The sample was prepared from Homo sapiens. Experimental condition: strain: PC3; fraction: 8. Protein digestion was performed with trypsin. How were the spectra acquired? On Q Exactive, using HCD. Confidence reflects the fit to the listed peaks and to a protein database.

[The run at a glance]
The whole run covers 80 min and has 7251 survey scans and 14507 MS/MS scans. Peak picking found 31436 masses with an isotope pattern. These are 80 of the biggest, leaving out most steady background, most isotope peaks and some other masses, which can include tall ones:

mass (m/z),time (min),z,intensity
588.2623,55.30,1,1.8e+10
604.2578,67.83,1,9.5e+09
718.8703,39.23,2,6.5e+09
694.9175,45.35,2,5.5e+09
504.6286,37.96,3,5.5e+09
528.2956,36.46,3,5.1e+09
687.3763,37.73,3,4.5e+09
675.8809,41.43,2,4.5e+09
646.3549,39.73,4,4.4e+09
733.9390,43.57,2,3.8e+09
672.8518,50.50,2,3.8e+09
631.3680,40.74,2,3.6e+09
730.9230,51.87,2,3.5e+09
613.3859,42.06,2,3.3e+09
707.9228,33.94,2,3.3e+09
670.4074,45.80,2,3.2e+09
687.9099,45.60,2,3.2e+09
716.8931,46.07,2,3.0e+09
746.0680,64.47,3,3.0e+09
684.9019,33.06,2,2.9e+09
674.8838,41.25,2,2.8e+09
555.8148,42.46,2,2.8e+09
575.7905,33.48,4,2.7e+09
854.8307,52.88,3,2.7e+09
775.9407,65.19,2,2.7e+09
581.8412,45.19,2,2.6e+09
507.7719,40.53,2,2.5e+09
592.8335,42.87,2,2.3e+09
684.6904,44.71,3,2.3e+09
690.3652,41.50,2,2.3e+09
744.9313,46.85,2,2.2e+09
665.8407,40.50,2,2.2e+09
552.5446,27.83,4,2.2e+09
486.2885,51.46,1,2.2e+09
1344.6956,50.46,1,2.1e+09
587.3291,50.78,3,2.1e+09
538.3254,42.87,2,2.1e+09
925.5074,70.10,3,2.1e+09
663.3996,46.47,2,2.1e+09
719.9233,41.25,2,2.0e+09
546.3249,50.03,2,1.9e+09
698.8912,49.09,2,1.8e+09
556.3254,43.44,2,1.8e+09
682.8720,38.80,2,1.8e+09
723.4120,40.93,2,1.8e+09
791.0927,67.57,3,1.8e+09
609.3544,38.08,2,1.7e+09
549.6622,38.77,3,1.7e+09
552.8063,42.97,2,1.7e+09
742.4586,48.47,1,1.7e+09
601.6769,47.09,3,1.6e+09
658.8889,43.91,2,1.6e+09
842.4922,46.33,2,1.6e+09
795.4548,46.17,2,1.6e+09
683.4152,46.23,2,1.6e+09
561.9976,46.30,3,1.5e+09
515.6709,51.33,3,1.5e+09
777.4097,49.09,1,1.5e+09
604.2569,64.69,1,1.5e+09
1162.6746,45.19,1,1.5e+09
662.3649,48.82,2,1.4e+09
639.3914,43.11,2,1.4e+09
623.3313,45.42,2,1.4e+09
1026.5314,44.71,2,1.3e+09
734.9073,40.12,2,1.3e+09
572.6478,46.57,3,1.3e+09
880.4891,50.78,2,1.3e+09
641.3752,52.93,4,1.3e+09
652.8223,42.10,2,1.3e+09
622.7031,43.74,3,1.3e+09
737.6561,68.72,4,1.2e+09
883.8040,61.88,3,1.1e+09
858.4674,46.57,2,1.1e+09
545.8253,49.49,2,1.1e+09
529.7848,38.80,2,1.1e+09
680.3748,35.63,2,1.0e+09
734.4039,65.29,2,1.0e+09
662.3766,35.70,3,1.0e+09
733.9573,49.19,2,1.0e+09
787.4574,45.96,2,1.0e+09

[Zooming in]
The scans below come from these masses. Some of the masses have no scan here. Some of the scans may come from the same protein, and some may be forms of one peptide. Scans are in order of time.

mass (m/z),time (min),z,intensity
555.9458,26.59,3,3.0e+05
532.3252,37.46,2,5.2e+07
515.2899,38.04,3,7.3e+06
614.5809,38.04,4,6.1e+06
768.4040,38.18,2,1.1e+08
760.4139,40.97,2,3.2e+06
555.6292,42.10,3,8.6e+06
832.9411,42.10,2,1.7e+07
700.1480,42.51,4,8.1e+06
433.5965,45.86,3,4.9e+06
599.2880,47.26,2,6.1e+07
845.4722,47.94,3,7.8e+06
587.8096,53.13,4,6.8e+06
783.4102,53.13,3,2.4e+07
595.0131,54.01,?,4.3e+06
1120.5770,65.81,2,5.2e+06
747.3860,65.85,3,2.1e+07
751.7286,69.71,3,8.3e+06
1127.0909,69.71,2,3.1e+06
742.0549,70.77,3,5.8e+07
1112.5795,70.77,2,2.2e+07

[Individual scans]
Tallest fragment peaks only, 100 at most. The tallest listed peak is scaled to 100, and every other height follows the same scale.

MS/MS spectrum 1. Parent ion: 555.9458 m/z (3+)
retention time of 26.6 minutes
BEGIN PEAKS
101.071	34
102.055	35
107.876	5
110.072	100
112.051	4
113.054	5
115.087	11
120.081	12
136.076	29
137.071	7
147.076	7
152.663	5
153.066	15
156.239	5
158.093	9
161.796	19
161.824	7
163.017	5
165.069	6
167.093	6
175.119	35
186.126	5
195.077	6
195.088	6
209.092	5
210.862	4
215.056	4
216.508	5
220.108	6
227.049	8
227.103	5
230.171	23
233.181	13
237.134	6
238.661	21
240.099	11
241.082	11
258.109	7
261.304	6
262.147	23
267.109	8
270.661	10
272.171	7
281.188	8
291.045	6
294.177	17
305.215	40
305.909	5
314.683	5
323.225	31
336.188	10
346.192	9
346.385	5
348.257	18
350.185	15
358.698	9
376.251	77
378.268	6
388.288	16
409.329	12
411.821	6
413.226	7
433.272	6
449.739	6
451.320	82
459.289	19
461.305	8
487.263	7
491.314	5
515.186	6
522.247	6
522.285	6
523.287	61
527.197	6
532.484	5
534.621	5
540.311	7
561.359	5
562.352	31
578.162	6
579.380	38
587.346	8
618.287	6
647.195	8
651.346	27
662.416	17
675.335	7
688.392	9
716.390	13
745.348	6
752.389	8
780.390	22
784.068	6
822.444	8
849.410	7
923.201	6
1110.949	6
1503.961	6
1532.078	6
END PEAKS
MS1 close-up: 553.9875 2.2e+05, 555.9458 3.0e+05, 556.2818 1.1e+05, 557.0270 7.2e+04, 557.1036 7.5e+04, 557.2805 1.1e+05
Matched peaks: 101.071 = imm. Q | 102.055 = imm. E | 305.215 = whole tag | 348.257 = a1 | 376.251 = b1 | 451.320 = y1 | 459.289 = b2-CH4SO | 523.287 = b2 | 562.352 = y2-NH3 | 579.380 = y2 | 587.346 = b3-CH4SO | 651.346 = b3 | 662.416 = y3-CH4SO | 716.390 = b4-CH4SO | 752.389 = a4 | 780.390 = b4 | 822.444 = y4-CH4SO
Sequence: [+304.2071]-AM[+15.9949]QEC[+57.0215]M[+15.9949]QK[+304.2071]
Estimated confidence: confident, 99%
Competing matches: -
Source protein: Mitochondrial intermembrane space import and assembly protein 40 (CHCHD4, Q8N4Q1)

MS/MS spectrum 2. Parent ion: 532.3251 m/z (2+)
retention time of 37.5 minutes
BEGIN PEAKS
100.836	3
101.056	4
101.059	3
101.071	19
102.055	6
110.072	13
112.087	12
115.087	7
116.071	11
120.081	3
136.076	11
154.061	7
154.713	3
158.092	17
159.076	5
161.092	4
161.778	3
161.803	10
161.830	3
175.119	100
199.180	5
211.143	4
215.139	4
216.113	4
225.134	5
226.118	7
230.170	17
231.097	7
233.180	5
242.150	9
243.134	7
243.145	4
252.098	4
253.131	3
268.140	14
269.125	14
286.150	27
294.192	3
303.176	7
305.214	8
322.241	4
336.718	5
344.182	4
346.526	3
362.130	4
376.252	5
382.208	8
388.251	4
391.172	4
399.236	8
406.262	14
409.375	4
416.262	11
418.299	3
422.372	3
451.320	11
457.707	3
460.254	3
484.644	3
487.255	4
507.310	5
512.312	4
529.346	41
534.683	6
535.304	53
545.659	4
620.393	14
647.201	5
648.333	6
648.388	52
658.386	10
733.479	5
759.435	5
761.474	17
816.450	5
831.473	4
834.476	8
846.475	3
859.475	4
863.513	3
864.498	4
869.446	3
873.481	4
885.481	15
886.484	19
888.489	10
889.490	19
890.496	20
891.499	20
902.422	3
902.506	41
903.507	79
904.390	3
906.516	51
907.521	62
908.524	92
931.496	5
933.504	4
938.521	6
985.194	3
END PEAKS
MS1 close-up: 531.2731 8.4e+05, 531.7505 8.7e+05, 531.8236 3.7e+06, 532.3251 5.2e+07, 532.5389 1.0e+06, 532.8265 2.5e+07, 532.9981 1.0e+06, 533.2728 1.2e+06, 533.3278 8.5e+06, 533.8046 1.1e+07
Matched peaks: 102.055 = imm. E | 112.087 = imm. R-NH3 | 158.092 = y1-NH3 | 175.119 = y1 | 242.150 = internal LAG | 286.150 = y3-NH3 | 303.176 = y3 | 305.214 = whole tag | 399.236 = y4-NH3 | 406.262 = b1 | 416.262 = y4 | 507.310 = a2 | 529.346 = y5 | 535.304 = b2 | 620.393 = a3 | 648.388 = b3 | 658.386 = y6 | 733.479 = a4 | 761.474 = b4
Sequence: [+304.2071]-TELLAGR
Estimated confidence: possible, 60%
Competing matches: -

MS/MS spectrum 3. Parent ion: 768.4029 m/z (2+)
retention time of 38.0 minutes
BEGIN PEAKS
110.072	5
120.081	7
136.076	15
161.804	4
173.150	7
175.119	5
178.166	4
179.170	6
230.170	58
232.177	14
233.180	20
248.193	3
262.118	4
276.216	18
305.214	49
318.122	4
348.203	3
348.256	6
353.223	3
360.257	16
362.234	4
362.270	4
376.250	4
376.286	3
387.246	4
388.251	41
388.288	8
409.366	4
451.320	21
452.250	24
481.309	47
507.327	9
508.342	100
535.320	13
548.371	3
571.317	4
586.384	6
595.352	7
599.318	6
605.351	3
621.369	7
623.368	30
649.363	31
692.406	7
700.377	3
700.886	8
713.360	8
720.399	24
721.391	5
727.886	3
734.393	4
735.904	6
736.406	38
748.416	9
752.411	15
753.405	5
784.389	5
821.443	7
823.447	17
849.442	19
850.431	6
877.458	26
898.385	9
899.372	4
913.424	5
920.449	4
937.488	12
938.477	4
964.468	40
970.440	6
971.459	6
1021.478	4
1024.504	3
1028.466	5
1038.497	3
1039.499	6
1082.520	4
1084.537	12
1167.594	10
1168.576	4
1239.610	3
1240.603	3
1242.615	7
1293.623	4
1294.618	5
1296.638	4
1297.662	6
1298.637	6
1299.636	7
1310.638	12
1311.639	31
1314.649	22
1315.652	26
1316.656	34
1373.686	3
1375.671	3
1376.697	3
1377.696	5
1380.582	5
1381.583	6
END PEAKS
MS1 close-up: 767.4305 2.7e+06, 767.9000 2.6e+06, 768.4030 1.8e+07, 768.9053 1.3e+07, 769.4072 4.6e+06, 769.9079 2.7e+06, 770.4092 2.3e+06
Matched peaks: 120.081 = imm. F | 305.214 = whole tag | 451.320 = y1 | 452.250 = b1 | 508.342 = y2 | 535.320 = b2-CH4SO | 571.317 = a2 | 599.318 = b2 | 623.368 = y3 | 649.363 = b3-CH4SO | 713.360 = b3 | 720.399 = b4-CH4SO | 734.393 = y4-H2O | 736.406 = prec-CH4SO++ | 752.411 = y4 | 823.447 = y5 | 849.442 = b5-CH4SO | 937.488 = y6 | 964.468 = b6-CH4SO | 1028.466 = b6
Sequence: [+304.2071]-M[+15.9949]FNAEN[+0.9840]GK[+304.2071]
Estimated confidence: confident, 99%
Competing matches: -
Source protein: Transaldolase (TALDO1, P37837)

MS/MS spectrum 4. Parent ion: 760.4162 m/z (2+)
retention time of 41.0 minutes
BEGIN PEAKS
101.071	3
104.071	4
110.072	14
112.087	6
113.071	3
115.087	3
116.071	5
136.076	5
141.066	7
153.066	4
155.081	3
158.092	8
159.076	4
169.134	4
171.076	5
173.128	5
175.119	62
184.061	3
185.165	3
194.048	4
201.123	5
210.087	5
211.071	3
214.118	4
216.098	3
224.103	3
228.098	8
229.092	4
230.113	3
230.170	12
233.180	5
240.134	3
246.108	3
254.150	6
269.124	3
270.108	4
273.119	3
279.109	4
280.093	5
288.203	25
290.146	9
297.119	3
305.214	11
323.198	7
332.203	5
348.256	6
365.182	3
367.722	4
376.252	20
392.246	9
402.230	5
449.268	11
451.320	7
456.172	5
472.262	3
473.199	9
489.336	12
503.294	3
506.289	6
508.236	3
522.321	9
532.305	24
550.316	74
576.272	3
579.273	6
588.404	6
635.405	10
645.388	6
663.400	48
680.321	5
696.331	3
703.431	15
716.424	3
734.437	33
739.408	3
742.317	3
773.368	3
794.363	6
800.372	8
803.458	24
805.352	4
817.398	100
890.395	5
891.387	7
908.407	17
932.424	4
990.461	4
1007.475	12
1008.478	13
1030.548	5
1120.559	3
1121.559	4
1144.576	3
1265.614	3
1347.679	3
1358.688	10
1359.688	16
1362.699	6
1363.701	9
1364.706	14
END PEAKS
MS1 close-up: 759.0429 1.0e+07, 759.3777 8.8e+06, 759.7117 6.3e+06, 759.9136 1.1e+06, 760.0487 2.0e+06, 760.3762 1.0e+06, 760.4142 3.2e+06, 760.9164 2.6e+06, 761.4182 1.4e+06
Matched peaks: 101.071 = imm. Q | 112.087 = imm. R-NH3 | 158.092 = y1-NH3 | 175.119 = y1 | 270.108 = internal DGP | 305.214 = whole tag | 348.256 = a1 | 376.252 = b1 | 489.336 = b2 | 503.294 = y4 | 588.404 = b3 | 703.431 = b4 | 800.372 = y7-NH3 | 817.398 = y7 | 932.424 = y8 | 1144.576 = y10
Sequence: [+304.2071]-ALVDGPC[+57.0215]TQVR
Estimated confidence: possible, 60%
Competing matches: -
Source protein: Large ribosomal subunit protein eL14 (RPL14, P50914), if the peptide is right

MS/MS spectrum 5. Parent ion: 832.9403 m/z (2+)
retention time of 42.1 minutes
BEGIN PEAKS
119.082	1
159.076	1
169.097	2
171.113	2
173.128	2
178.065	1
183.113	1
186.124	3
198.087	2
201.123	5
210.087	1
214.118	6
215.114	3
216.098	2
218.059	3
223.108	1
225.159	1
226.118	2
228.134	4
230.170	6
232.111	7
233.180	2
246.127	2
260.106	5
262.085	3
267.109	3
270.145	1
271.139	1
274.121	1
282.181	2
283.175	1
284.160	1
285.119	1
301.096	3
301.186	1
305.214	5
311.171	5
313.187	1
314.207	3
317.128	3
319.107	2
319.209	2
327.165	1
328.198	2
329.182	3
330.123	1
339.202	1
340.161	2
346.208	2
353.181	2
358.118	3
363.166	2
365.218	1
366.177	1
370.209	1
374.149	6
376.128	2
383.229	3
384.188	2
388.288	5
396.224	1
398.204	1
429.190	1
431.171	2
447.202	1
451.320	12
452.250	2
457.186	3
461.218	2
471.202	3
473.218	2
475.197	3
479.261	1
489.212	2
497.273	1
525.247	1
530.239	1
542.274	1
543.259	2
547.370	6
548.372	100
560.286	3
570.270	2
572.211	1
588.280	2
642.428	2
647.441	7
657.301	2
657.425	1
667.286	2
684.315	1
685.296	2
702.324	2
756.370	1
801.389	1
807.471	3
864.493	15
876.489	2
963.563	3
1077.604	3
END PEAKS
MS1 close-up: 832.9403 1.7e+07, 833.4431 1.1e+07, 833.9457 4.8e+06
Matched peaks: 159.076 = internal GT | 171.113 = b2 | 186.124 = internal VN-CO | 198.087 = internal GGT-H2O | 214.118 = internal VN | 216.098 = internal GGT | 218.059 = internal GC[+57.0215] | 228.134 = b3 | 232.111 = internal C[+57.0215]V-CO | 260.106 = internal C[+57.0215]V | 262.085 = internal TC[+57.0215] | 271.139 = internal NVG | 301.096 = internal GTC[+57.0215]-H2O | 301.186 = a4 | 305.214 = whole tag | 311.171 = b4-H2O | 313.187 = internal VNV | 317.128 = internal VGC[+57.0215] | 319.107 = internal GTC[+57.0215] | 329.182 = b4 | 370.209 = internal VNVG | 374.149 = internal C[+57.0215]VN | 376.128 = internal GGTC[+57.0215] | 431.171 = internal NVGC[+57.0215] | 451.320 = y1 | 461.218 = a5 | 471.202 = b5-H2O | 473.218 = internal C[+57.0215]VNV | 475.197 = internal TC[+57.0215]VN | 489.212 = b5 | 548.372 = y2 | 560.286 = a6 | 570.270 = b6-H2O | 588.280 = b6 | 647.441 = y3 | 684.315 = b7-H2O | 685.296 = b7-NH3 | 702.324 = b7 | 801.389 = b8 | 807.471 = y4 | 864.493 = y5 | 963.563 = y6 | 1077.604 = y7
Sequence: LGGTC[+57.0215]VNVGC[+57.0215]VPK[+304.2071]
Estimated confidence: confident, 99%
Competing matches: -
Source protein: Glutathione reductase, mitochondrial (GSR, P00390)

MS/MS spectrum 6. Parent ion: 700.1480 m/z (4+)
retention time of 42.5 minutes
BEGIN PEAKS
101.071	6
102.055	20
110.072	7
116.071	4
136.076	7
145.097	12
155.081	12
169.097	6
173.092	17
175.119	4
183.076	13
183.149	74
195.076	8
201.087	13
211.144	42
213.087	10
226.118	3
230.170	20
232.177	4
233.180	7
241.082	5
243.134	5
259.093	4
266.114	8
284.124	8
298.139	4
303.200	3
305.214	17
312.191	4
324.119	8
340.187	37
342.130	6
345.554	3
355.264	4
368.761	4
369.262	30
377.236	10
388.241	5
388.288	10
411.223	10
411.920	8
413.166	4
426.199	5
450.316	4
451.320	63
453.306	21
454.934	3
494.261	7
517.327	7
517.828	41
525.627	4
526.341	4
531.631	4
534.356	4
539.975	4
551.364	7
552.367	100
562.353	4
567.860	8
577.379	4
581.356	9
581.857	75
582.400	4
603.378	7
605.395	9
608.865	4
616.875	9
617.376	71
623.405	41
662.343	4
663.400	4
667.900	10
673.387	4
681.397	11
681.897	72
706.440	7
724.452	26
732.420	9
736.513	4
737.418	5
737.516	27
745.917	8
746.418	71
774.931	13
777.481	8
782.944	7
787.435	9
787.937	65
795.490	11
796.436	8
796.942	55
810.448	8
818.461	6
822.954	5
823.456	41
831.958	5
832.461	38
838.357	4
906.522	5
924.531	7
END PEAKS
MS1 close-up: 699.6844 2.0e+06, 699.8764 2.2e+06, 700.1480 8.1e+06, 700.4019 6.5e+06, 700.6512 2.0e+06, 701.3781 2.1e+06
Matched peaks: 101.071 = imm. Q | 102.055 = imm. E | 145.097 = internal TA-CO | 155.081 = internal TA-H2O | 169.097 = internal PA | 173.092 = internal TA | 183.076 = internal AE-H2O | 183.149 = internal PI-CO | 201.087 = internal AE | 211.144 = internal PI | 241.082 = internal EE-H2O | 243.134 = internal IE | 259.093 = internal EE | 298.139 = internal PAE | 303.200 = y3-H2O++ | 305.214 = whole tag | 340.187 = internal PIE | 369.262 = b1++ | 411.223 = internal APIE | 426.199 = internal PAEQ | 451.320 = y1 | 453.306 = b3++ | 517.828 = b4++ | 534.356 = y2-H2O | 552.367 = y2 | 581.857 = b5++ | 605.395 = y3-H2O | 608.865 = b6-NH3++ | 617.376 = b6++ | 623.405 = y3 | 673.387 = b7-NH3++ | 681.897 = b7++ | 706.440 = y4-H2O | 724.452 = y4 | 737.418 = b8-H2O++ | 737.516 = b1 | 746.418 = b8++ | 777.481 = y5-H2O | 787.937 = b9-H2O++ | 795.490 = y5 | 796.942 = b9++ | 823.456 = b10-H2O++ | 832.461 = b10++ | 906.522 = y6-H2O | 924.531 = y6
Sequence: [+304.2071]-K[+304.2071]PAEQAEETAPIEATATK[+304.2071]
Estimated confidence: confident, 99%
Competing matches: -
Source protein: Mitochondrial intermembrane space import and assembly protein 40 (CHCHD4, Q8N4Q1)

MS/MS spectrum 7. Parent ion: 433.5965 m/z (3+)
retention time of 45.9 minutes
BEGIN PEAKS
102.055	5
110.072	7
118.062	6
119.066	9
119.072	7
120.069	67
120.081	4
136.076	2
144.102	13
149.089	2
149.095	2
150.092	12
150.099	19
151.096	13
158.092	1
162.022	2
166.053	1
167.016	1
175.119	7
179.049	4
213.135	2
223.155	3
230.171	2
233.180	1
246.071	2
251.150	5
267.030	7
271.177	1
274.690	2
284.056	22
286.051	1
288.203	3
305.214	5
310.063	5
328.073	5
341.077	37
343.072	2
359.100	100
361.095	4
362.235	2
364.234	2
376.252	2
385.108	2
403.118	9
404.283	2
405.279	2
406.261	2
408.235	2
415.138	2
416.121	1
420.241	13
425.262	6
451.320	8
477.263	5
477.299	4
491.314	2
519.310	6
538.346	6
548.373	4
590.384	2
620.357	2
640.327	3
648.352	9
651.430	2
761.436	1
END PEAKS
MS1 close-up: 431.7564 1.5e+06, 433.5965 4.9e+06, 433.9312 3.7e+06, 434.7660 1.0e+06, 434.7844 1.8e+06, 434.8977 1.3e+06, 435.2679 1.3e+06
Matched peaks: 102.055 = imm. E | 110.072 = imm. H | 158.092 = y1-NH3 | 175.119 = y1 | 213.135 = y3++ | 271.177 = y2-NH3 | 288.203 = y2 | 305.214 = whole tag | 408.235 = y3-NH3 | 420.241 = b1 | 425.262 = y3 | 491.314 = a2 | 519.310 = b2 | 538.346 = y4 | 620.357 = a3 | 648.352 = b3 | 651.430 = y5 | 761.436 = b4
Sequence: [+304.2071]-DVEILHLR
Estimated confidence: probable, 90%
Competing matches: -
Source protein: Cytospin-A (SPECC1L, Q69YQ0)

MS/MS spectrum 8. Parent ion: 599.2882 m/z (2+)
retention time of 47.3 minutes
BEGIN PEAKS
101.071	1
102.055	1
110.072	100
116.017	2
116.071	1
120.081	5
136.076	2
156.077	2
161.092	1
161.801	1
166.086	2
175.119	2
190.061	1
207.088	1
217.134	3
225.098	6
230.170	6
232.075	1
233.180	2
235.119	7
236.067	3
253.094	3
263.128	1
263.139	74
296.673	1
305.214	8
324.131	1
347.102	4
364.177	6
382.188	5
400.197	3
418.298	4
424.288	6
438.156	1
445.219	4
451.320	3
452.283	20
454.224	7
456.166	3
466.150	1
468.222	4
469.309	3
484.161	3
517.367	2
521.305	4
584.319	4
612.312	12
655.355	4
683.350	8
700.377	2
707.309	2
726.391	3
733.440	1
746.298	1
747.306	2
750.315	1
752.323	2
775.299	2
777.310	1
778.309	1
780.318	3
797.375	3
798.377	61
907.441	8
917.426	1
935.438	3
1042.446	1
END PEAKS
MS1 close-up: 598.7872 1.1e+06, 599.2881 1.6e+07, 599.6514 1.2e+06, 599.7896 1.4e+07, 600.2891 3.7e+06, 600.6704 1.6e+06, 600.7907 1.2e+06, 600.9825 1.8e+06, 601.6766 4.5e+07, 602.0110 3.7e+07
Matched peaks: 110.072 = imm. H | 120.081 = imm. F | 166.086 = y1 | 225.098 = internal DH-CO | 232.075 = internal C[+57.0215]A | 235.119 = internal HP | 253.094 = internal DH | 263.139 = y2 | 305.214 = whole tag | 324.131 = internal ADH | 347.102 = internal C[+57.0215]AD | 382.188 = y3-H2O | 400.197 = y3 | 424.288 = a1 | 452.283 = b1 | 468.222 = b5++ | 484.161 = internal C[+57.0215]ADH | 584.319 = a2 | 612.312 = b2 | 655.355 = a3 | 683.350 = b3 | 746.298 = y6 | 798.377 = b4 | 907.441 = a5 | 917.426 = b5-H2O | 935.438 = b5
Sequence: [+304.2071]-FC[+57.0215]ADHPF
Estimated confidence: confident, 98%
Competing matches: -
Source protein: Serpin B6 (SERPINB6, P35237) (or a close relative)

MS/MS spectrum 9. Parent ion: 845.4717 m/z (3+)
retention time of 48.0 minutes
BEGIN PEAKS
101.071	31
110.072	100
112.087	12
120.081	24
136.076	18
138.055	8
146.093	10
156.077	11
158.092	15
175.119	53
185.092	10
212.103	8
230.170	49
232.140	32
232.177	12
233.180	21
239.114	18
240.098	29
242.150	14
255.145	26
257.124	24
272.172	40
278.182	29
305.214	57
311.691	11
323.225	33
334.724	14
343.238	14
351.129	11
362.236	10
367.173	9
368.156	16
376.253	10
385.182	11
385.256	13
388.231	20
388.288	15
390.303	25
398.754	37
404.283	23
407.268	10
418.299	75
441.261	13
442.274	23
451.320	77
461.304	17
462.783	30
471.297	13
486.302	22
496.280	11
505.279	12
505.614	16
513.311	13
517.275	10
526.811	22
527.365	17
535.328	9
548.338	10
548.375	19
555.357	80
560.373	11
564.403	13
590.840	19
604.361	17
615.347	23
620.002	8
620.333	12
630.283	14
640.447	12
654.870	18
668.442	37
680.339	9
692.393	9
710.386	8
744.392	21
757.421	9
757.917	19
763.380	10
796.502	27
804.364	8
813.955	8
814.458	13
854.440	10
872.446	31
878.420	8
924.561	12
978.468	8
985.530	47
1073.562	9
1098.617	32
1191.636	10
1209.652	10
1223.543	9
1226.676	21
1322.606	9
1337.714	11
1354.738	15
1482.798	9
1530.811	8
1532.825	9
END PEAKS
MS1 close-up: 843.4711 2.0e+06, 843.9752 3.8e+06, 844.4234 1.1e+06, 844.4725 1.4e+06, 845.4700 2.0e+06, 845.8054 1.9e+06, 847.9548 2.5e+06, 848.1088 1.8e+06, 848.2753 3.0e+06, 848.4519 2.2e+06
Matched peaks: 101.071 = imm. Q | 110.072 = imm. H | 112.087 = imm. R-NH3 | 158.092 = y1-NH3 | 175.119 = y1 | 242.150 = internal LQ | 255.145 = y2-NH3 | 257.124 = internal QQ | 272.172 = y2 | 278.182 = b2++ | 305.214 = whole tag | 334.724 = b3++ | 385.182 = internal QQQ | 385.256 = y3 | 390.303 = a1 | 398.754 = b4++ | 418.299 = b1 | 462.783 = b5++ | 486.302 = y4 | 526.811 = b6++ | 527.365 = a2 | 555.357 = b2 | 590.840 = b7++ | 615.347 = y5 | 640.447 = a3 | 654.870 = b8++ | 668.442 = b3 | 710.386 = b9-NH3++ | 744.392 = y6 | 796.502 = b4 | 854.440 = y7-H2O | 872.446 = y7 | 924.561 = b5 | 985.530 = y8 | 1098.617 = y9 | 1209.652 = y10-NH3 | 1226.676 = y10 | 1337.714 = y11-NH3 | 1354.738 = y11 | 1482.798 = y12
Sequence: [+304.2071]-IHLQQQQQQLLQEETLPR
Estimated confidence: confident, 99%
Competing matches: -
Source protein: LIM domain-containing protein 1 (LIMD1, Q9UGP4)

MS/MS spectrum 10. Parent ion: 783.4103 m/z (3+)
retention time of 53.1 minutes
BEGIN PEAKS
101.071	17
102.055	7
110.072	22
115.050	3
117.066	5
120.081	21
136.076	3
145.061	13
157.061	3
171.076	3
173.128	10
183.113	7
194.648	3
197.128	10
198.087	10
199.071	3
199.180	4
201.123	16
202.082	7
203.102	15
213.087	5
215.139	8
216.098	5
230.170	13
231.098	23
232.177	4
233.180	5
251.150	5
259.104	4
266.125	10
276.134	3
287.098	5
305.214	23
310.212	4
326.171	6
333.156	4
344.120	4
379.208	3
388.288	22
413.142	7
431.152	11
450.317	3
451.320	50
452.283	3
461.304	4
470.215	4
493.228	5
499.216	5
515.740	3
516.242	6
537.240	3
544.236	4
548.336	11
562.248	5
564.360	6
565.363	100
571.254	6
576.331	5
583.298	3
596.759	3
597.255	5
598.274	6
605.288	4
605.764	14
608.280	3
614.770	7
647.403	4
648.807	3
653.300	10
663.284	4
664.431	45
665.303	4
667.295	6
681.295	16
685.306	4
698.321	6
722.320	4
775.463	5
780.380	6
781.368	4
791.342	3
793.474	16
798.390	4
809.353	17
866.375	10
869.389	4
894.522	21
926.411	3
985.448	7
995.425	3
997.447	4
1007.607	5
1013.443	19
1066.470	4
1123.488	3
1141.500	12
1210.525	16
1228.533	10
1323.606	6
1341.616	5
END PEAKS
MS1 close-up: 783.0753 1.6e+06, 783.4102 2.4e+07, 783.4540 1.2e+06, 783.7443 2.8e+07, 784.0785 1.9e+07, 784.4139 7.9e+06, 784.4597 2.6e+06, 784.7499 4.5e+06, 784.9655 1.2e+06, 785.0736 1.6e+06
Matched peaks: 101.071 = imm. Q | 102.055 = imm. E | 110.072 = imm. H | 115.050 = internal GG | 117.066 = a2 | 120.081 = imm. F | 145.061 = b2 | 173.128 = internal SL-CO | 183.113 = internal SL-H2O | 197.128 = internal LT-H2O | 198.087 = internal QS-H2O | 201.123 = internal SL | 202.082 = b3 | 203.102 = internal TE-CO | 213.087 = internal TE-H2O | 215.139 = internal LT | 216.098 = internal QS | 231.098 = internal TE | 251.150 = internal IH | 259.104 = b4 | 266.125 = internal HQ | 276.134 = internal FQ | 287.098 = internal GGGD | 305.214 = whole tag | 333.156 = internal QGF | 379.208 = internal IHQ | 413.142 = b6-H2O | 431.152 = b6 | 451.320 = y1 | 470.215 = internal HQGF | 516.242 = a7 | 544.236 = b7 | 548.336 = y2-NH3 | 562.248 = b12-H2O++ | 565.363 = y2 | 571.254 = b12++ | 605.764 = b13-H2O++ | 614.770 = b13++ | 647.403 = y3-NH3 | 653.300 = a8 | 663.284 = b8-H2O | 664.431 = y3 | 681.295 = b8 | 775.463 = y4-H2O | 791.342 = b9-H2O | 793.474 = y4 | 809.353 = b9 | 866.375 = b10 | 894.522 = y5 | 985.448 = a11 | 995.425 = b11-H2O | 1007.607 = y6 | 1013.443 = b11 | 1123.488 = b12-H2O | 1141.500 = b12 | 1210.525 = b13-H2O | 1228.533 = b13 | 1323.606 = b14-H2O | 1341.616 = b14
Sequence: SGGGGDIHQGFQSLLTEVNK[+304.2071]
Estimated confidence: confident, 99%
Competing matches: -
Source protein: Serpin B6 (SERPINB6, P35237)

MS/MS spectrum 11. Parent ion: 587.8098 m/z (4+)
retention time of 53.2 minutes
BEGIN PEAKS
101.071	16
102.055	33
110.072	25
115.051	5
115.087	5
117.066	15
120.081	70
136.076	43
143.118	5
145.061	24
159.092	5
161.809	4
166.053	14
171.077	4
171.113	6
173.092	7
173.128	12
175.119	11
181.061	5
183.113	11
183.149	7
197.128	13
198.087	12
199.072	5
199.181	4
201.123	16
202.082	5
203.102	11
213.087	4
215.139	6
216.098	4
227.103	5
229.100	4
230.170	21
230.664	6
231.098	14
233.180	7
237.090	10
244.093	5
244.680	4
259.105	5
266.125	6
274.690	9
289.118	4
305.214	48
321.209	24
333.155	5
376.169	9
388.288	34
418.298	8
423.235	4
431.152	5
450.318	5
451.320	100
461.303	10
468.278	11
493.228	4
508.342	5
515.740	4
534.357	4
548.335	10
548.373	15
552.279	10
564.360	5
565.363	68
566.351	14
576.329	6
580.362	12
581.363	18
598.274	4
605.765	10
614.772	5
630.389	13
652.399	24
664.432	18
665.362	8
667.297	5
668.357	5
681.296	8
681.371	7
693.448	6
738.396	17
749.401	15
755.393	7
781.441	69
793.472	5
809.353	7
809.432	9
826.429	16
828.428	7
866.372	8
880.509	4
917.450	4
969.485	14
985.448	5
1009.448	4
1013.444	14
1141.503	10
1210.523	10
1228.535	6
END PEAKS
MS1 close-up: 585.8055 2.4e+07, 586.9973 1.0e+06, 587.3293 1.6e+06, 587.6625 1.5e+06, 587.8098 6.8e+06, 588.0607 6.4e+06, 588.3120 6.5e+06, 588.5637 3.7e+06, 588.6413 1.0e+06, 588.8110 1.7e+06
The same neutral mass as scan 10, in a different charge state and at about the same time. Recurring here: scan 10's b11, b12, b13, b13++, y1, y2, y3 and y4.
Matched peaks: 101.071 = imm. Q | 102.055 = imm. E | 110.072 = imm. H | 117.066 = a2 | 120.081 = imm. F | 145.061 = b2 | 202.082 = b3 | 259.105 = b4 | 305.214 = whole tag | 333.155 = internal QGF | 431.152 = b6 | 451.320 = y1 | 548.335 = y2-NH3 | 565.363 = y2 | 605.765 = b13-H2O++ | 614.772 = b13++ | 664.432 = y3 | 681.296 = b8 | 793.472 = y4 | 809.353 = b9 | 866.372 = b10 | 985.448 = a11 | 1013.444 = b11 | 1141.503 = b12 | 1210.523 = b13-H2O | 1228.535 = b13
Sequence: SGGGGDIHQGFQSLLTEVNK[+304.2071]
Estimated confidence: confident, 99%
Competing matches: -
Source protein: Serpin B6 (SERPINB6, P35237)

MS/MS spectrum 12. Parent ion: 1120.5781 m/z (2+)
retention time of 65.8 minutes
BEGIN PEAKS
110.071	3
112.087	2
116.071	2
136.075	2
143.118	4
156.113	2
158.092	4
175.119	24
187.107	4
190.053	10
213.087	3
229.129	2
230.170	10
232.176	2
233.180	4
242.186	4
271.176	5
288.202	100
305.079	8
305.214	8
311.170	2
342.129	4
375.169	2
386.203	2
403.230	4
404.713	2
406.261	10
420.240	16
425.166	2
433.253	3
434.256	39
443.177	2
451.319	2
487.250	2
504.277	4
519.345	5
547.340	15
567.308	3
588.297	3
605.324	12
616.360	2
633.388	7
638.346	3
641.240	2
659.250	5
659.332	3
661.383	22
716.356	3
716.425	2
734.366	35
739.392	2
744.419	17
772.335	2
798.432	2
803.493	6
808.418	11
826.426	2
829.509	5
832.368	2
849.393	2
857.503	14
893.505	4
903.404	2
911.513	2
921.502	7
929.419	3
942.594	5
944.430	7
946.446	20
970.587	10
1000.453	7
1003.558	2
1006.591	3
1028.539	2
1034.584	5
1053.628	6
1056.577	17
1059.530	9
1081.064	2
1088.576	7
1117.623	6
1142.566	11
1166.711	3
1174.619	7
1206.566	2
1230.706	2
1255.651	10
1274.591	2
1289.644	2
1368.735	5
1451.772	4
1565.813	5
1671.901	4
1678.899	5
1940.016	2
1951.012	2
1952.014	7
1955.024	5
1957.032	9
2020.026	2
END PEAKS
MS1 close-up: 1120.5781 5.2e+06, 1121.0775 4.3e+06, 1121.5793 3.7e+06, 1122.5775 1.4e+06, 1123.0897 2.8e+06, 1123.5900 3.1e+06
Matched peaks: 112.087 = imm. R-NH3 | 158.092 = y1-NH3 | 175.119 = y1 | 213.087 = internal PD | 271.176 = y2-NH3 | 288.202 = y2 | 305.214 = whole tag | 342.129 = internal PDE | 375.169 = internal LNM[+15.9949] | 386.203 = y3-NH3 | 403.230 = y3 | 406.261 = a1 | 434.256 = b1 | 443.177 = internal PDET | 487.250 = y4-NH3 | 504.277 = y4 | 519.345 = a2 | 547.340 = b2 | 588.297 = y5-NH3 | 605.324 = y5 | 633.388 = a3 | 659.250 = internal PDETTD | 661.383 = b3 | 716.356 = y6-H2O | 734.366 = y6 | 744.419 = b4-CH4SO | 808.418 = b4 | 832.368 = y7-NH3 | 849.393 = y7 | 857.503 = b5-CH4SO | 893.505 = a5 | 921.502 = b5 | 929.419 = y8-NH3 | 946.446 = y8 | 970.587 = b6-CH4SO | 1006.591 = a6 | 1034.584 = b6 | 1059.530 = y9 | 1088.576 = prec-CH4SO++ | 1117.623 = b7-CH4SO | 1142.566 = y10-CH4SO | 1206.566 = y10 | 1230.706 = b8-CH4SO | 1255.651 = y11-CH4SO | 1368.735 = y12-CH4SO
Sequence: [+304.2071]-ELNM[+15.9949]IIM[+15.9949]LPDETTDLR
Estimated confidence: confident, 99%
Competing matches: -
Source protein: Serpin B6 (SERPINB6, P35237)

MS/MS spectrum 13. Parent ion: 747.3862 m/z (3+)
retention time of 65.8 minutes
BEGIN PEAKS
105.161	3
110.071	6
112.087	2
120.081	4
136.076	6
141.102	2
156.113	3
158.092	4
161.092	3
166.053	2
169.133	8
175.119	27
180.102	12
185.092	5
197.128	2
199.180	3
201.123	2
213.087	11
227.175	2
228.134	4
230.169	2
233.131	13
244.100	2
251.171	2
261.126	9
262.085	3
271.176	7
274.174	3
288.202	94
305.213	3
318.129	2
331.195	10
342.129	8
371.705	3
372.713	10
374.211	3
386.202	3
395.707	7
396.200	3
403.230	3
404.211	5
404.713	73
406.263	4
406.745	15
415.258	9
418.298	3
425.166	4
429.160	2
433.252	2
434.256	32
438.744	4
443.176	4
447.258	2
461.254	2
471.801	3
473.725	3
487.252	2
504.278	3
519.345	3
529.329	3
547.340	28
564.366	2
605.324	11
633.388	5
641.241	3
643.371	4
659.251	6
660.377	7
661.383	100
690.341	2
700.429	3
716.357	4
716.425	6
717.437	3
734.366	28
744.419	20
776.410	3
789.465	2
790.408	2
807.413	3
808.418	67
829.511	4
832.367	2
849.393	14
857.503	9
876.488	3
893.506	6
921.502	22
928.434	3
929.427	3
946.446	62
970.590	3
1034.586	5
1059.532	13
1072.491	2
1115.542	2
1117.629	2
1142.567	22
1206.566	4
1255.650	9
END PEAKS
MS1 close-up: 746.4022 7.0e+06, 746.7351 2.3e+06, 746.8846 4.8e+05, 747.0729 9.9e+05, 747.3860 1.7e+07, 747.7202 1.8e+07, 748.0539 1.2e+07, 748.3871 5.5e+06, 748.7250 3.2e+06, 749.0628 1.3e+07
The same neutral mass as scan 12, in a different charge state and at about the same time. The peaks in common include that scan's y3, y4, y5, y6, y7, y8, y9 and y10.
Matched peaks: 112.087 = imm. R-NH3 | 158.092 = y1-NH3 | 175.119 = y1 | 185.092 = internal PD-CO | 199.180 = internal II-CO | 213.087 = internal PD | 227.175 = internal II | 228.134 = internal LN | 233.131 = internal M[+15.9949]I-CO | 261.126 = internal M[+15.9949]I | 262.085 = internal NM[+15.9949] | 271.176 = y2-NH3 | 288.202 = y2 | 305.213 = whole tag | 318.129 = internal TTD | 342.129 = internal PDE | 374.211 = internal M[+15.9949]II | 386.202 = y3-NH3 | 403.230 = y3 | 406.263 = a1 | 434.256 = b1 | 443.176 = internal PDET | 473.725 = y8++ | 487.252 = y4-NH3 | 504.278 = y4 | 519.345 = a2 | 529.329 = b2-H2O | 547.340 = b2 | 605.324 = y5 | 633.388 = a3 | 643.371 = b3-H2O | 659.251 = internal PDETTD | 661.383 = b3 | 716.357 = y6-H2O | 734.366 = y6 | 744.419 = b4-CH4SO | 790.408 = b4-H2O | 808.418 = b4 | 832.367 = y7-NH3 | 849.393 = y7 | 857.503 = b5-CH4SO | 893.506 = a5 | 921.502 = b5 | 928.434 = y8-H2O | 929.427 = y8-NH3 | 946.446 = y8 | 970.590 = b6-CH4SO | 1034.586 = b6 | 1059.532 = y9 | 1117.629 = b7-CH4SO | 1142.567 = y10-CH4SO | 1206.566 = y10 | 1255.650 = y11-CH4SO
Sequence: [+304.2071]-ELNM[+15.9949]IIM[+15.9949]LPDETTDLR
Estimated confidence: confident, 99%
Competing matches: -
Source protein: Serpin B6 (SERPINB6, P35237)

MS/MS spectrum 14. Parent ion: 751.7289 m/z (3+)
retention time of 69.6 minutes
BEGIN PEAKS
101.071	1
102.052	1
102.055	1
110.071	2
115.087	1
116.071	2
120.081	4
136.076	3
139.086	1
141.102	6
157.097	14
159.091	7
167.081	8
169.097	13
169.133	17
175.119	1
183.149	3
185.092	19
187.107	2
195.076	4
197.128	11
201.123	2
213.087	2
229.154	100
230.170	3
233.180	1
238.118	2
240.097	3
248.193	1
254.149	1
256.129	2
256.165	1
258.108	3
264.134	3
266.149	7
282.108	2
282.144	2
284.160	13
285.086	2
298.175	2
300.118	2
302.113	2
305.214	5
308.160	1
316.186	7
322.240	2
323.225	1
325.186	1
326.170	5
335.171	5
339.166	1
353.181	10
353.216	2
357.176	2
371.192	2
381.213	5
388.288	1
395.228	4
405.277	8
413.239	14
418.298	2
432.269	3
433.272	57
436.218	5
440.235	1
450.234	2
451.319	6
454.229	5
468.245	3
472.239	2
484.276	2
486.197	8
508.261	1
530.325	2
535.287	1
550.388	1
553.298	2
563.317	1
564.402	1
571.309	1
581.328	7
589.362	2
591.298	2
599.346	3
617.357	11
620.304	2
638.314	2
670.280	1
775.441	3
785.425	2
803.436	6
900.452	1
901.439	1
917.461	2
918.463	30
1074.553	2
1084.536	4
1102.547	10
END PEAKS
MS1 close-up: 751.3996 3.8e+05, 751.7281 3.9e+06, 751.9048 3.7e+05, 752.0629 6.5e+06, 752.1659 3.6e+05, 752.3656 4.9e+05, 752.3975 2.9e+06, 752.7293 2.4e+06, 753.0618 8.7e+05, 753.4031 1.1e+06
Matched peaks: 101.071 = imm. Q | 141.102 = internal PA-CO | 157.097 = internal PS-CO | 159.091 = imm. W | 167.081 = internal PS-H2O | 169.097 = internal PA | 169.133 = internal PV-CO | 185.092 = internal PS | 187.107 = internal VS | 197.128 = internal PV | 201.123 = internal TV | 213.087 = internal DP | 229.154 = y2 | 238.118 = internal APS-H2O | 256.129 = internal APS | 264.134 = internal PSP-H2O | 266.149 = internal PAP | 282.108 = internal DPS-H2O | 282.144 = internal PSP | 284.160 = internal SPV | 298.175 = y3-H2O | 300.118 = internal DPS | 302.113 = internal WD | 305.214 = whole tag | 316.186 = y3 | 353.181 = internal PAPS | 371.192 = internal SPVS | 381.213 = internal PSPV | 395.228 = y4-H2O | 405.277 = a1 | 413.239 = y4 | 433.272 = b1 | 450.234 = internal PAPSP | 468.245 = internal PSPVS | 472.239 = internal PVSST | 484.276 = y5 | 486.197 = internal PSWD | 530.325 = b2 | 563.317 = y6-H2O | 571.309 = internal PVSSTV | 581.328 = y6 | 589.362 = a3 | 599.346 = b3-H2O | 617.357 = b3 | 670.280 = internal PSWDPS | 775.441 = a4 | 785.425 = b4-H2O | 803.436 = b4 | 900.452 = b5-H2O | 901.439 = b5-NH3 | 918.463 = b5 | 1074.553 = a7 | 1084.536 = b7-H2O | 1102.547 = b7
Sequence: [+304.2071]-QPSWDPSPVSSTVPAPSPL
Estimated confidence: confident, 99%
Competing matches: -
Source protein: Reticulon-4 (RTN4, Q9NQC3)

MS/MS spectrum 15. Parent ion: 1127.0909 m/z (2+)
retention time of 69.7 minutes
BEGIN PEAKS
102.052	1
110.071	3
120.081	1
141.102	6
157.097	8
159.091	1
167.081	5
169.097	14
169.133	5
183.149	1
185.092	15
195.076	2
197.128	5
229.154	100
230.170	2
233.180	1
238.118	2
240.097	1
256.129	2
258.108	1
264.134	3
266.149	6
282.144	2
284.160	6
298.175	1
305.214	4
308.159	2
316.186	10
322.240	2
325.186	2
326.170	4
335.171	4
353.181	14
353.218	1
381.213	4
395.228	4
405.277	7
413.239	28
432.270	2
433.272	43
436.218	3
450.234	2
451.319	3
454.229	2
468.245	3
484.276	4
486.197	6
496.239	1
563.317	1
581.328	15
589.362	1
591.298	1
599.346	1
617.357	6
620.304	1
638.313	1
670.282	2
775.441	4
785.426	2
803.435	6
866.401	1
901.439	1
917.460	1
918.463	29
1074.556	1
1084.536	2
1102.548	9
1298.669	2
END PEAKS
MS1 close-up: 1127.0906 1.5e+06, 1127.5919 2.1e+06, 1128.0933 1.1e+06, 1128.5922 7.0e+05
The same neutral mass as scan 14, at another charge and at about the same time. The peaks in common include scan 14's b4, b5, b7, y2, y3, y4, y5 and y6.
Matched peaks: 141.102 = internal PA-CO | 157.097 = internal PS-CO | 159.091 = imm. W | 167.081 = internal PS-H2O | 169.097 = internal PA | 169.133 = internal PV-CO | 185.092 = internal PS | 197.128 = internal PV | 229.154 = y2 | 238.118 = internal APS-H2O | 256.129 = internal APS | 264.134 = internal PSP-H2O | 266.149 = internal PAP | 282.144 = internal PSP | 284.160 = internal SPV | 298.175 = y3-H2O | 305.214 = whole tag | 316.186 = y3 | 353.181 = internal PAPS | 381.213 = internal PSPV | 395.228 = y4-H2O | 405.277 = a1 | 413.239 = y4 | 433.272 = b1 | 450.234 = internal PAPSP | 468.245 = internal PSPVS | 484.276 = y5 | 486.197 = internal PSWD | 563.317 = y6-H2O | 581.328 = y6 | 589.362 = a3 | 599.346 = b3-H2O | 617.357 = b3 | 670.282 = internal PSWDPS | 775.441 = a4 | 785.426 = b4-H2O | 803.435 = b4 | 901.439 = b5-NH3 | 918.463 = b5 | 1074.556 = a7 | 1084.536 = b7-H2O | 1102.548 = b7 | 1298.669 = b9
Sequence: [+304.2071]-QPSWDPSPVSSTVPAPSPL
Estimated confidence: confident, 99%
Competing matches: -
Source protein: Reticulon-4 (RTN4, Q9NQC3)

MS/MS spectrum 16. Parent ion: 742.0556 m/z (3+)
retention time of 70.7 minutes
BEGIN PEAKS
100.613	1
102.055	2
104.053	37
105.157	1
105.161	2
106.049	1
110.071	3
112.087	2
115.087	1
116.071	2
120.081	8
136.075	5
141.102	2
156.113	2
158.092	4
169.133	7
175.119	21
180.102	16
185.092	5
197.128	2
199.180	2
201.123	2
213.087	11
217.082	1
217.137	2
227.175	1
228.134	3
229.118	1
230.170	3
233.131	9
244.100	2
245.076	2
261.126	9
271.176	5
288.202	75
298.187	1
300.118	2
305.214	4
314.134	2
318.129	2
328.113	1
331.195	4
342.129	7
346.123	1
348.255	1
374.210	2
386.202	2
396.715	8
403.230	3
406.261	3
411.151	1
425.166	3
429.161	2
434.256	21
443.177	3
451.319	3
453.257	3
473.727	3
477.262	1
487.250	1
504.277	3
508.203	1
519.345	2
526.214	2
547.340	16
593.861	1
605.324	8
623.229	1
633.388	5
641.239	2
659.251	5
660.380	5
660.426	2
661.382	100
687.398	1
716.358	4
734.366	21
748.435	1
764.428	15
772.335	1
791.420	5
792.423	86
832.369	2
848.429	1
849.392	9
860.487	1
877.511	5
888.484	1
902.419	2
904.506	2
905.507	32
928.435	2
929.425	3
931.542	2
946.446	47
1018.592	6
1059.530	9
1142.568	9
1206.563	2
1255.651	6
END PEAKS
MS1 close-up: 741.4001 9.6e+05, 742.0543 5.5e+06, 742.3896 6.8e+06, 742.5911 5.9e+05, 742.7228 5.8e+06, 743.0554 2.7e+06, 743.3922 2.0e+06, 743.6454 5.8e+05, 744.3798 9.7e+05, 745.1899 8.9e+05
Compared with scan 13, the neutral mass is about 15.99 Da lighter. Shared peaks include scan 13's y4, y5, y6, y7, y8, y8++, y9 and y10. Moved by the same mass: that scan's b4 to 792.423, b5 to 905.507, b6 to 1018.592.
Matched peaks: 102.055 = imm. E | 104.053 = imm. M | 112.087 = imm. R-NH3 | 158.092 = y1-NH3 | 175.119 = y1 | 185.092 = internal PD-CO | 199.180 = internal II-CO | 201.123 = internal DL-CO | 213.087 = internal PD | 217.082 = internal TD | 227.175 = internal II | 228.134 = internal LN | 229.118 = internal DL | 233.131 = internal IM[+15.9949]-CO | 245.076 = internal DE | 261.126 = internal IM[+15.9949] | 271.176 = y2-NH3 | 288.202 = y2 | 300.118 = internal TTD-H2O | 305.214 = whole tag | 318.129 = internal TTD | 328.113 = internal DET-H2O | 342.129 = internal PDE | 346.123 = internal DET | 374.210 = internal IIM[+15.9949] | 386.202 = y3-NH3 | 403.230 = y3 | 406.261 = a1 | 434.256 = b1 | 443.177 = internal PDET | 473.727 = y8++ | 487.250 = y4-NH3 | 504.277 = y4 | 519.345 = a2 | 547.340 = b2 | 605.324 = y5 | 633.388 = a3 | 659.251 = internal PDETTD | 661.382 = b3 | 716.358 = y6-H2O | 734.366 = y6 | 764.428 = a4 | 792.423 = b4 | 832.369 = y7-NH3 | 849.392 = y7 | 877.511 = a5 | 888.484 = b5-NH3 | 905.507 = b5 | 928.435 = y8-H2O | 929.425 = y8-NH3 | 946.446 = y8 | 1018.592 = b6 | 1059.530 = y9 | 1142.568 = y10-CH4SO | 1206.563 = y10 | 1255.651 = y11-CH4SO
Sequence: [+304.2071]-ELNMIIM[+15.9949]LPDETTDLR
Estimated confidence: confident, 99%
Competing matches: -
Source protein: Serpin B6 (SERPINB6, P35237)

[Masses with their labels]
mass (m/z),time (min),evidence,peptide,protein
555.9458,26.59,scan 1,[+304.2071]-AM[+15.9949]QEC[+57.0215]M[+15.9949]QK[+304.2071],CHCHD4
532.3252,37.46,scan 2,[+304.2071]-TELLAGR (uncertain),-
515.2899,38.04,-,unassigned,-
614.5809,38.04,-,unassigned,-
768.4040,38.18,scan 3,[+304.2071]-M[+15.9949]FNAEN[+0.9840]GK[+304.2071],TALDO1
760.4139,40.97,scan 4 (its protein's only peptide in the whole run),[+304.2071]-ALVDGPC[+57.0215]TQVR (uncertain),"RPL14, if the peptide is right (rests on one peptide)"
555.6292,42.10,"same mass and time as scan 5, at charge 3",LGGTC[+57.0215]VNVGC[+57.0215]VPK[+304.2071],GSR
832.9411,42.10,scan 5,LGGTC[+57.0215]VNVGC[+57.0215]VPK[+304.2071],GSR
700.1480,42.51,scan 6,[+304.2071]-K[+304.2071]PAEQAEETAPIEATATK[+304.2071],CHCHD4
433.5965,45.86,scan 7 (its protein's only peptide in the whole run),[+304.2071]-DVEILHLR,SPECC1L (rests on one peptide)
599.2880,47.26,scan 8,[+304.2071]-FC[+57.0215]ADHPF,SERPINB6 (or a close relative)
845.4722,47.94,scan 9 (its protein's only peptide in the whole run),[+304.2071]-IHLQQQQQQLLQEETLPR,LIMD1 (rests on one peptide)
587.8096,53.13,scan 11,SGGGGDIHQGFQSLLTEVNK[+304.2071],SERPINB6
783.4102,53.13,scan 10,SGGGGDIHQGFQSLLTEVNK[+304.2071],SERPINB6
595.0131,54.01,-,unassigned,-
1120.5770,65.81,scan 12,[+304.2071]-ELNM[+15.9949]IIM[+15.9949]LPDETTDLR,SERPINB6
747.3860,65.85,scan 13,[+304.2071]-ELNM[+15.9949]IIM[+15.9949]LPDETTDLR,SERPINB6
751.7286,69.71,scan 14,[+304.2071]-QPSWDPSPVSSTVPAPSPL,RTN4
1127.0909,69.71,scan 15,[+304.2071]-QPSWDPSPVSSTVPAPSPL,RTN4
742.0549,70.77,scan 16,[+304.2071]-ELNMIIM[+15.9949]LPDETTDLR,SERPINB6
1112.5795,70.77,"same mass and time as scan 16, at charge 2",[+304.2071]-ELNMIIM[+15.9949]LPDETTDLR,SERPINB6

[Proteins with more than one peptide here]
- Scans 1 and 6: 2 peptides of Mitochondrial intermembrane space import and assembly protein 40 (CHCHD4, Q8N4Q1). These scans cover residues 93-100 and 119-136 of its 142 residues.
- Scans 8, 10, 11, 12, 13 and 16: 3 peptides of Serpin B6 (SERPINB6, P35237). These scans cover residues 62-81, 227-242 and 349-355 of its 376 residues. 1 of the peptides could also come from a close relative.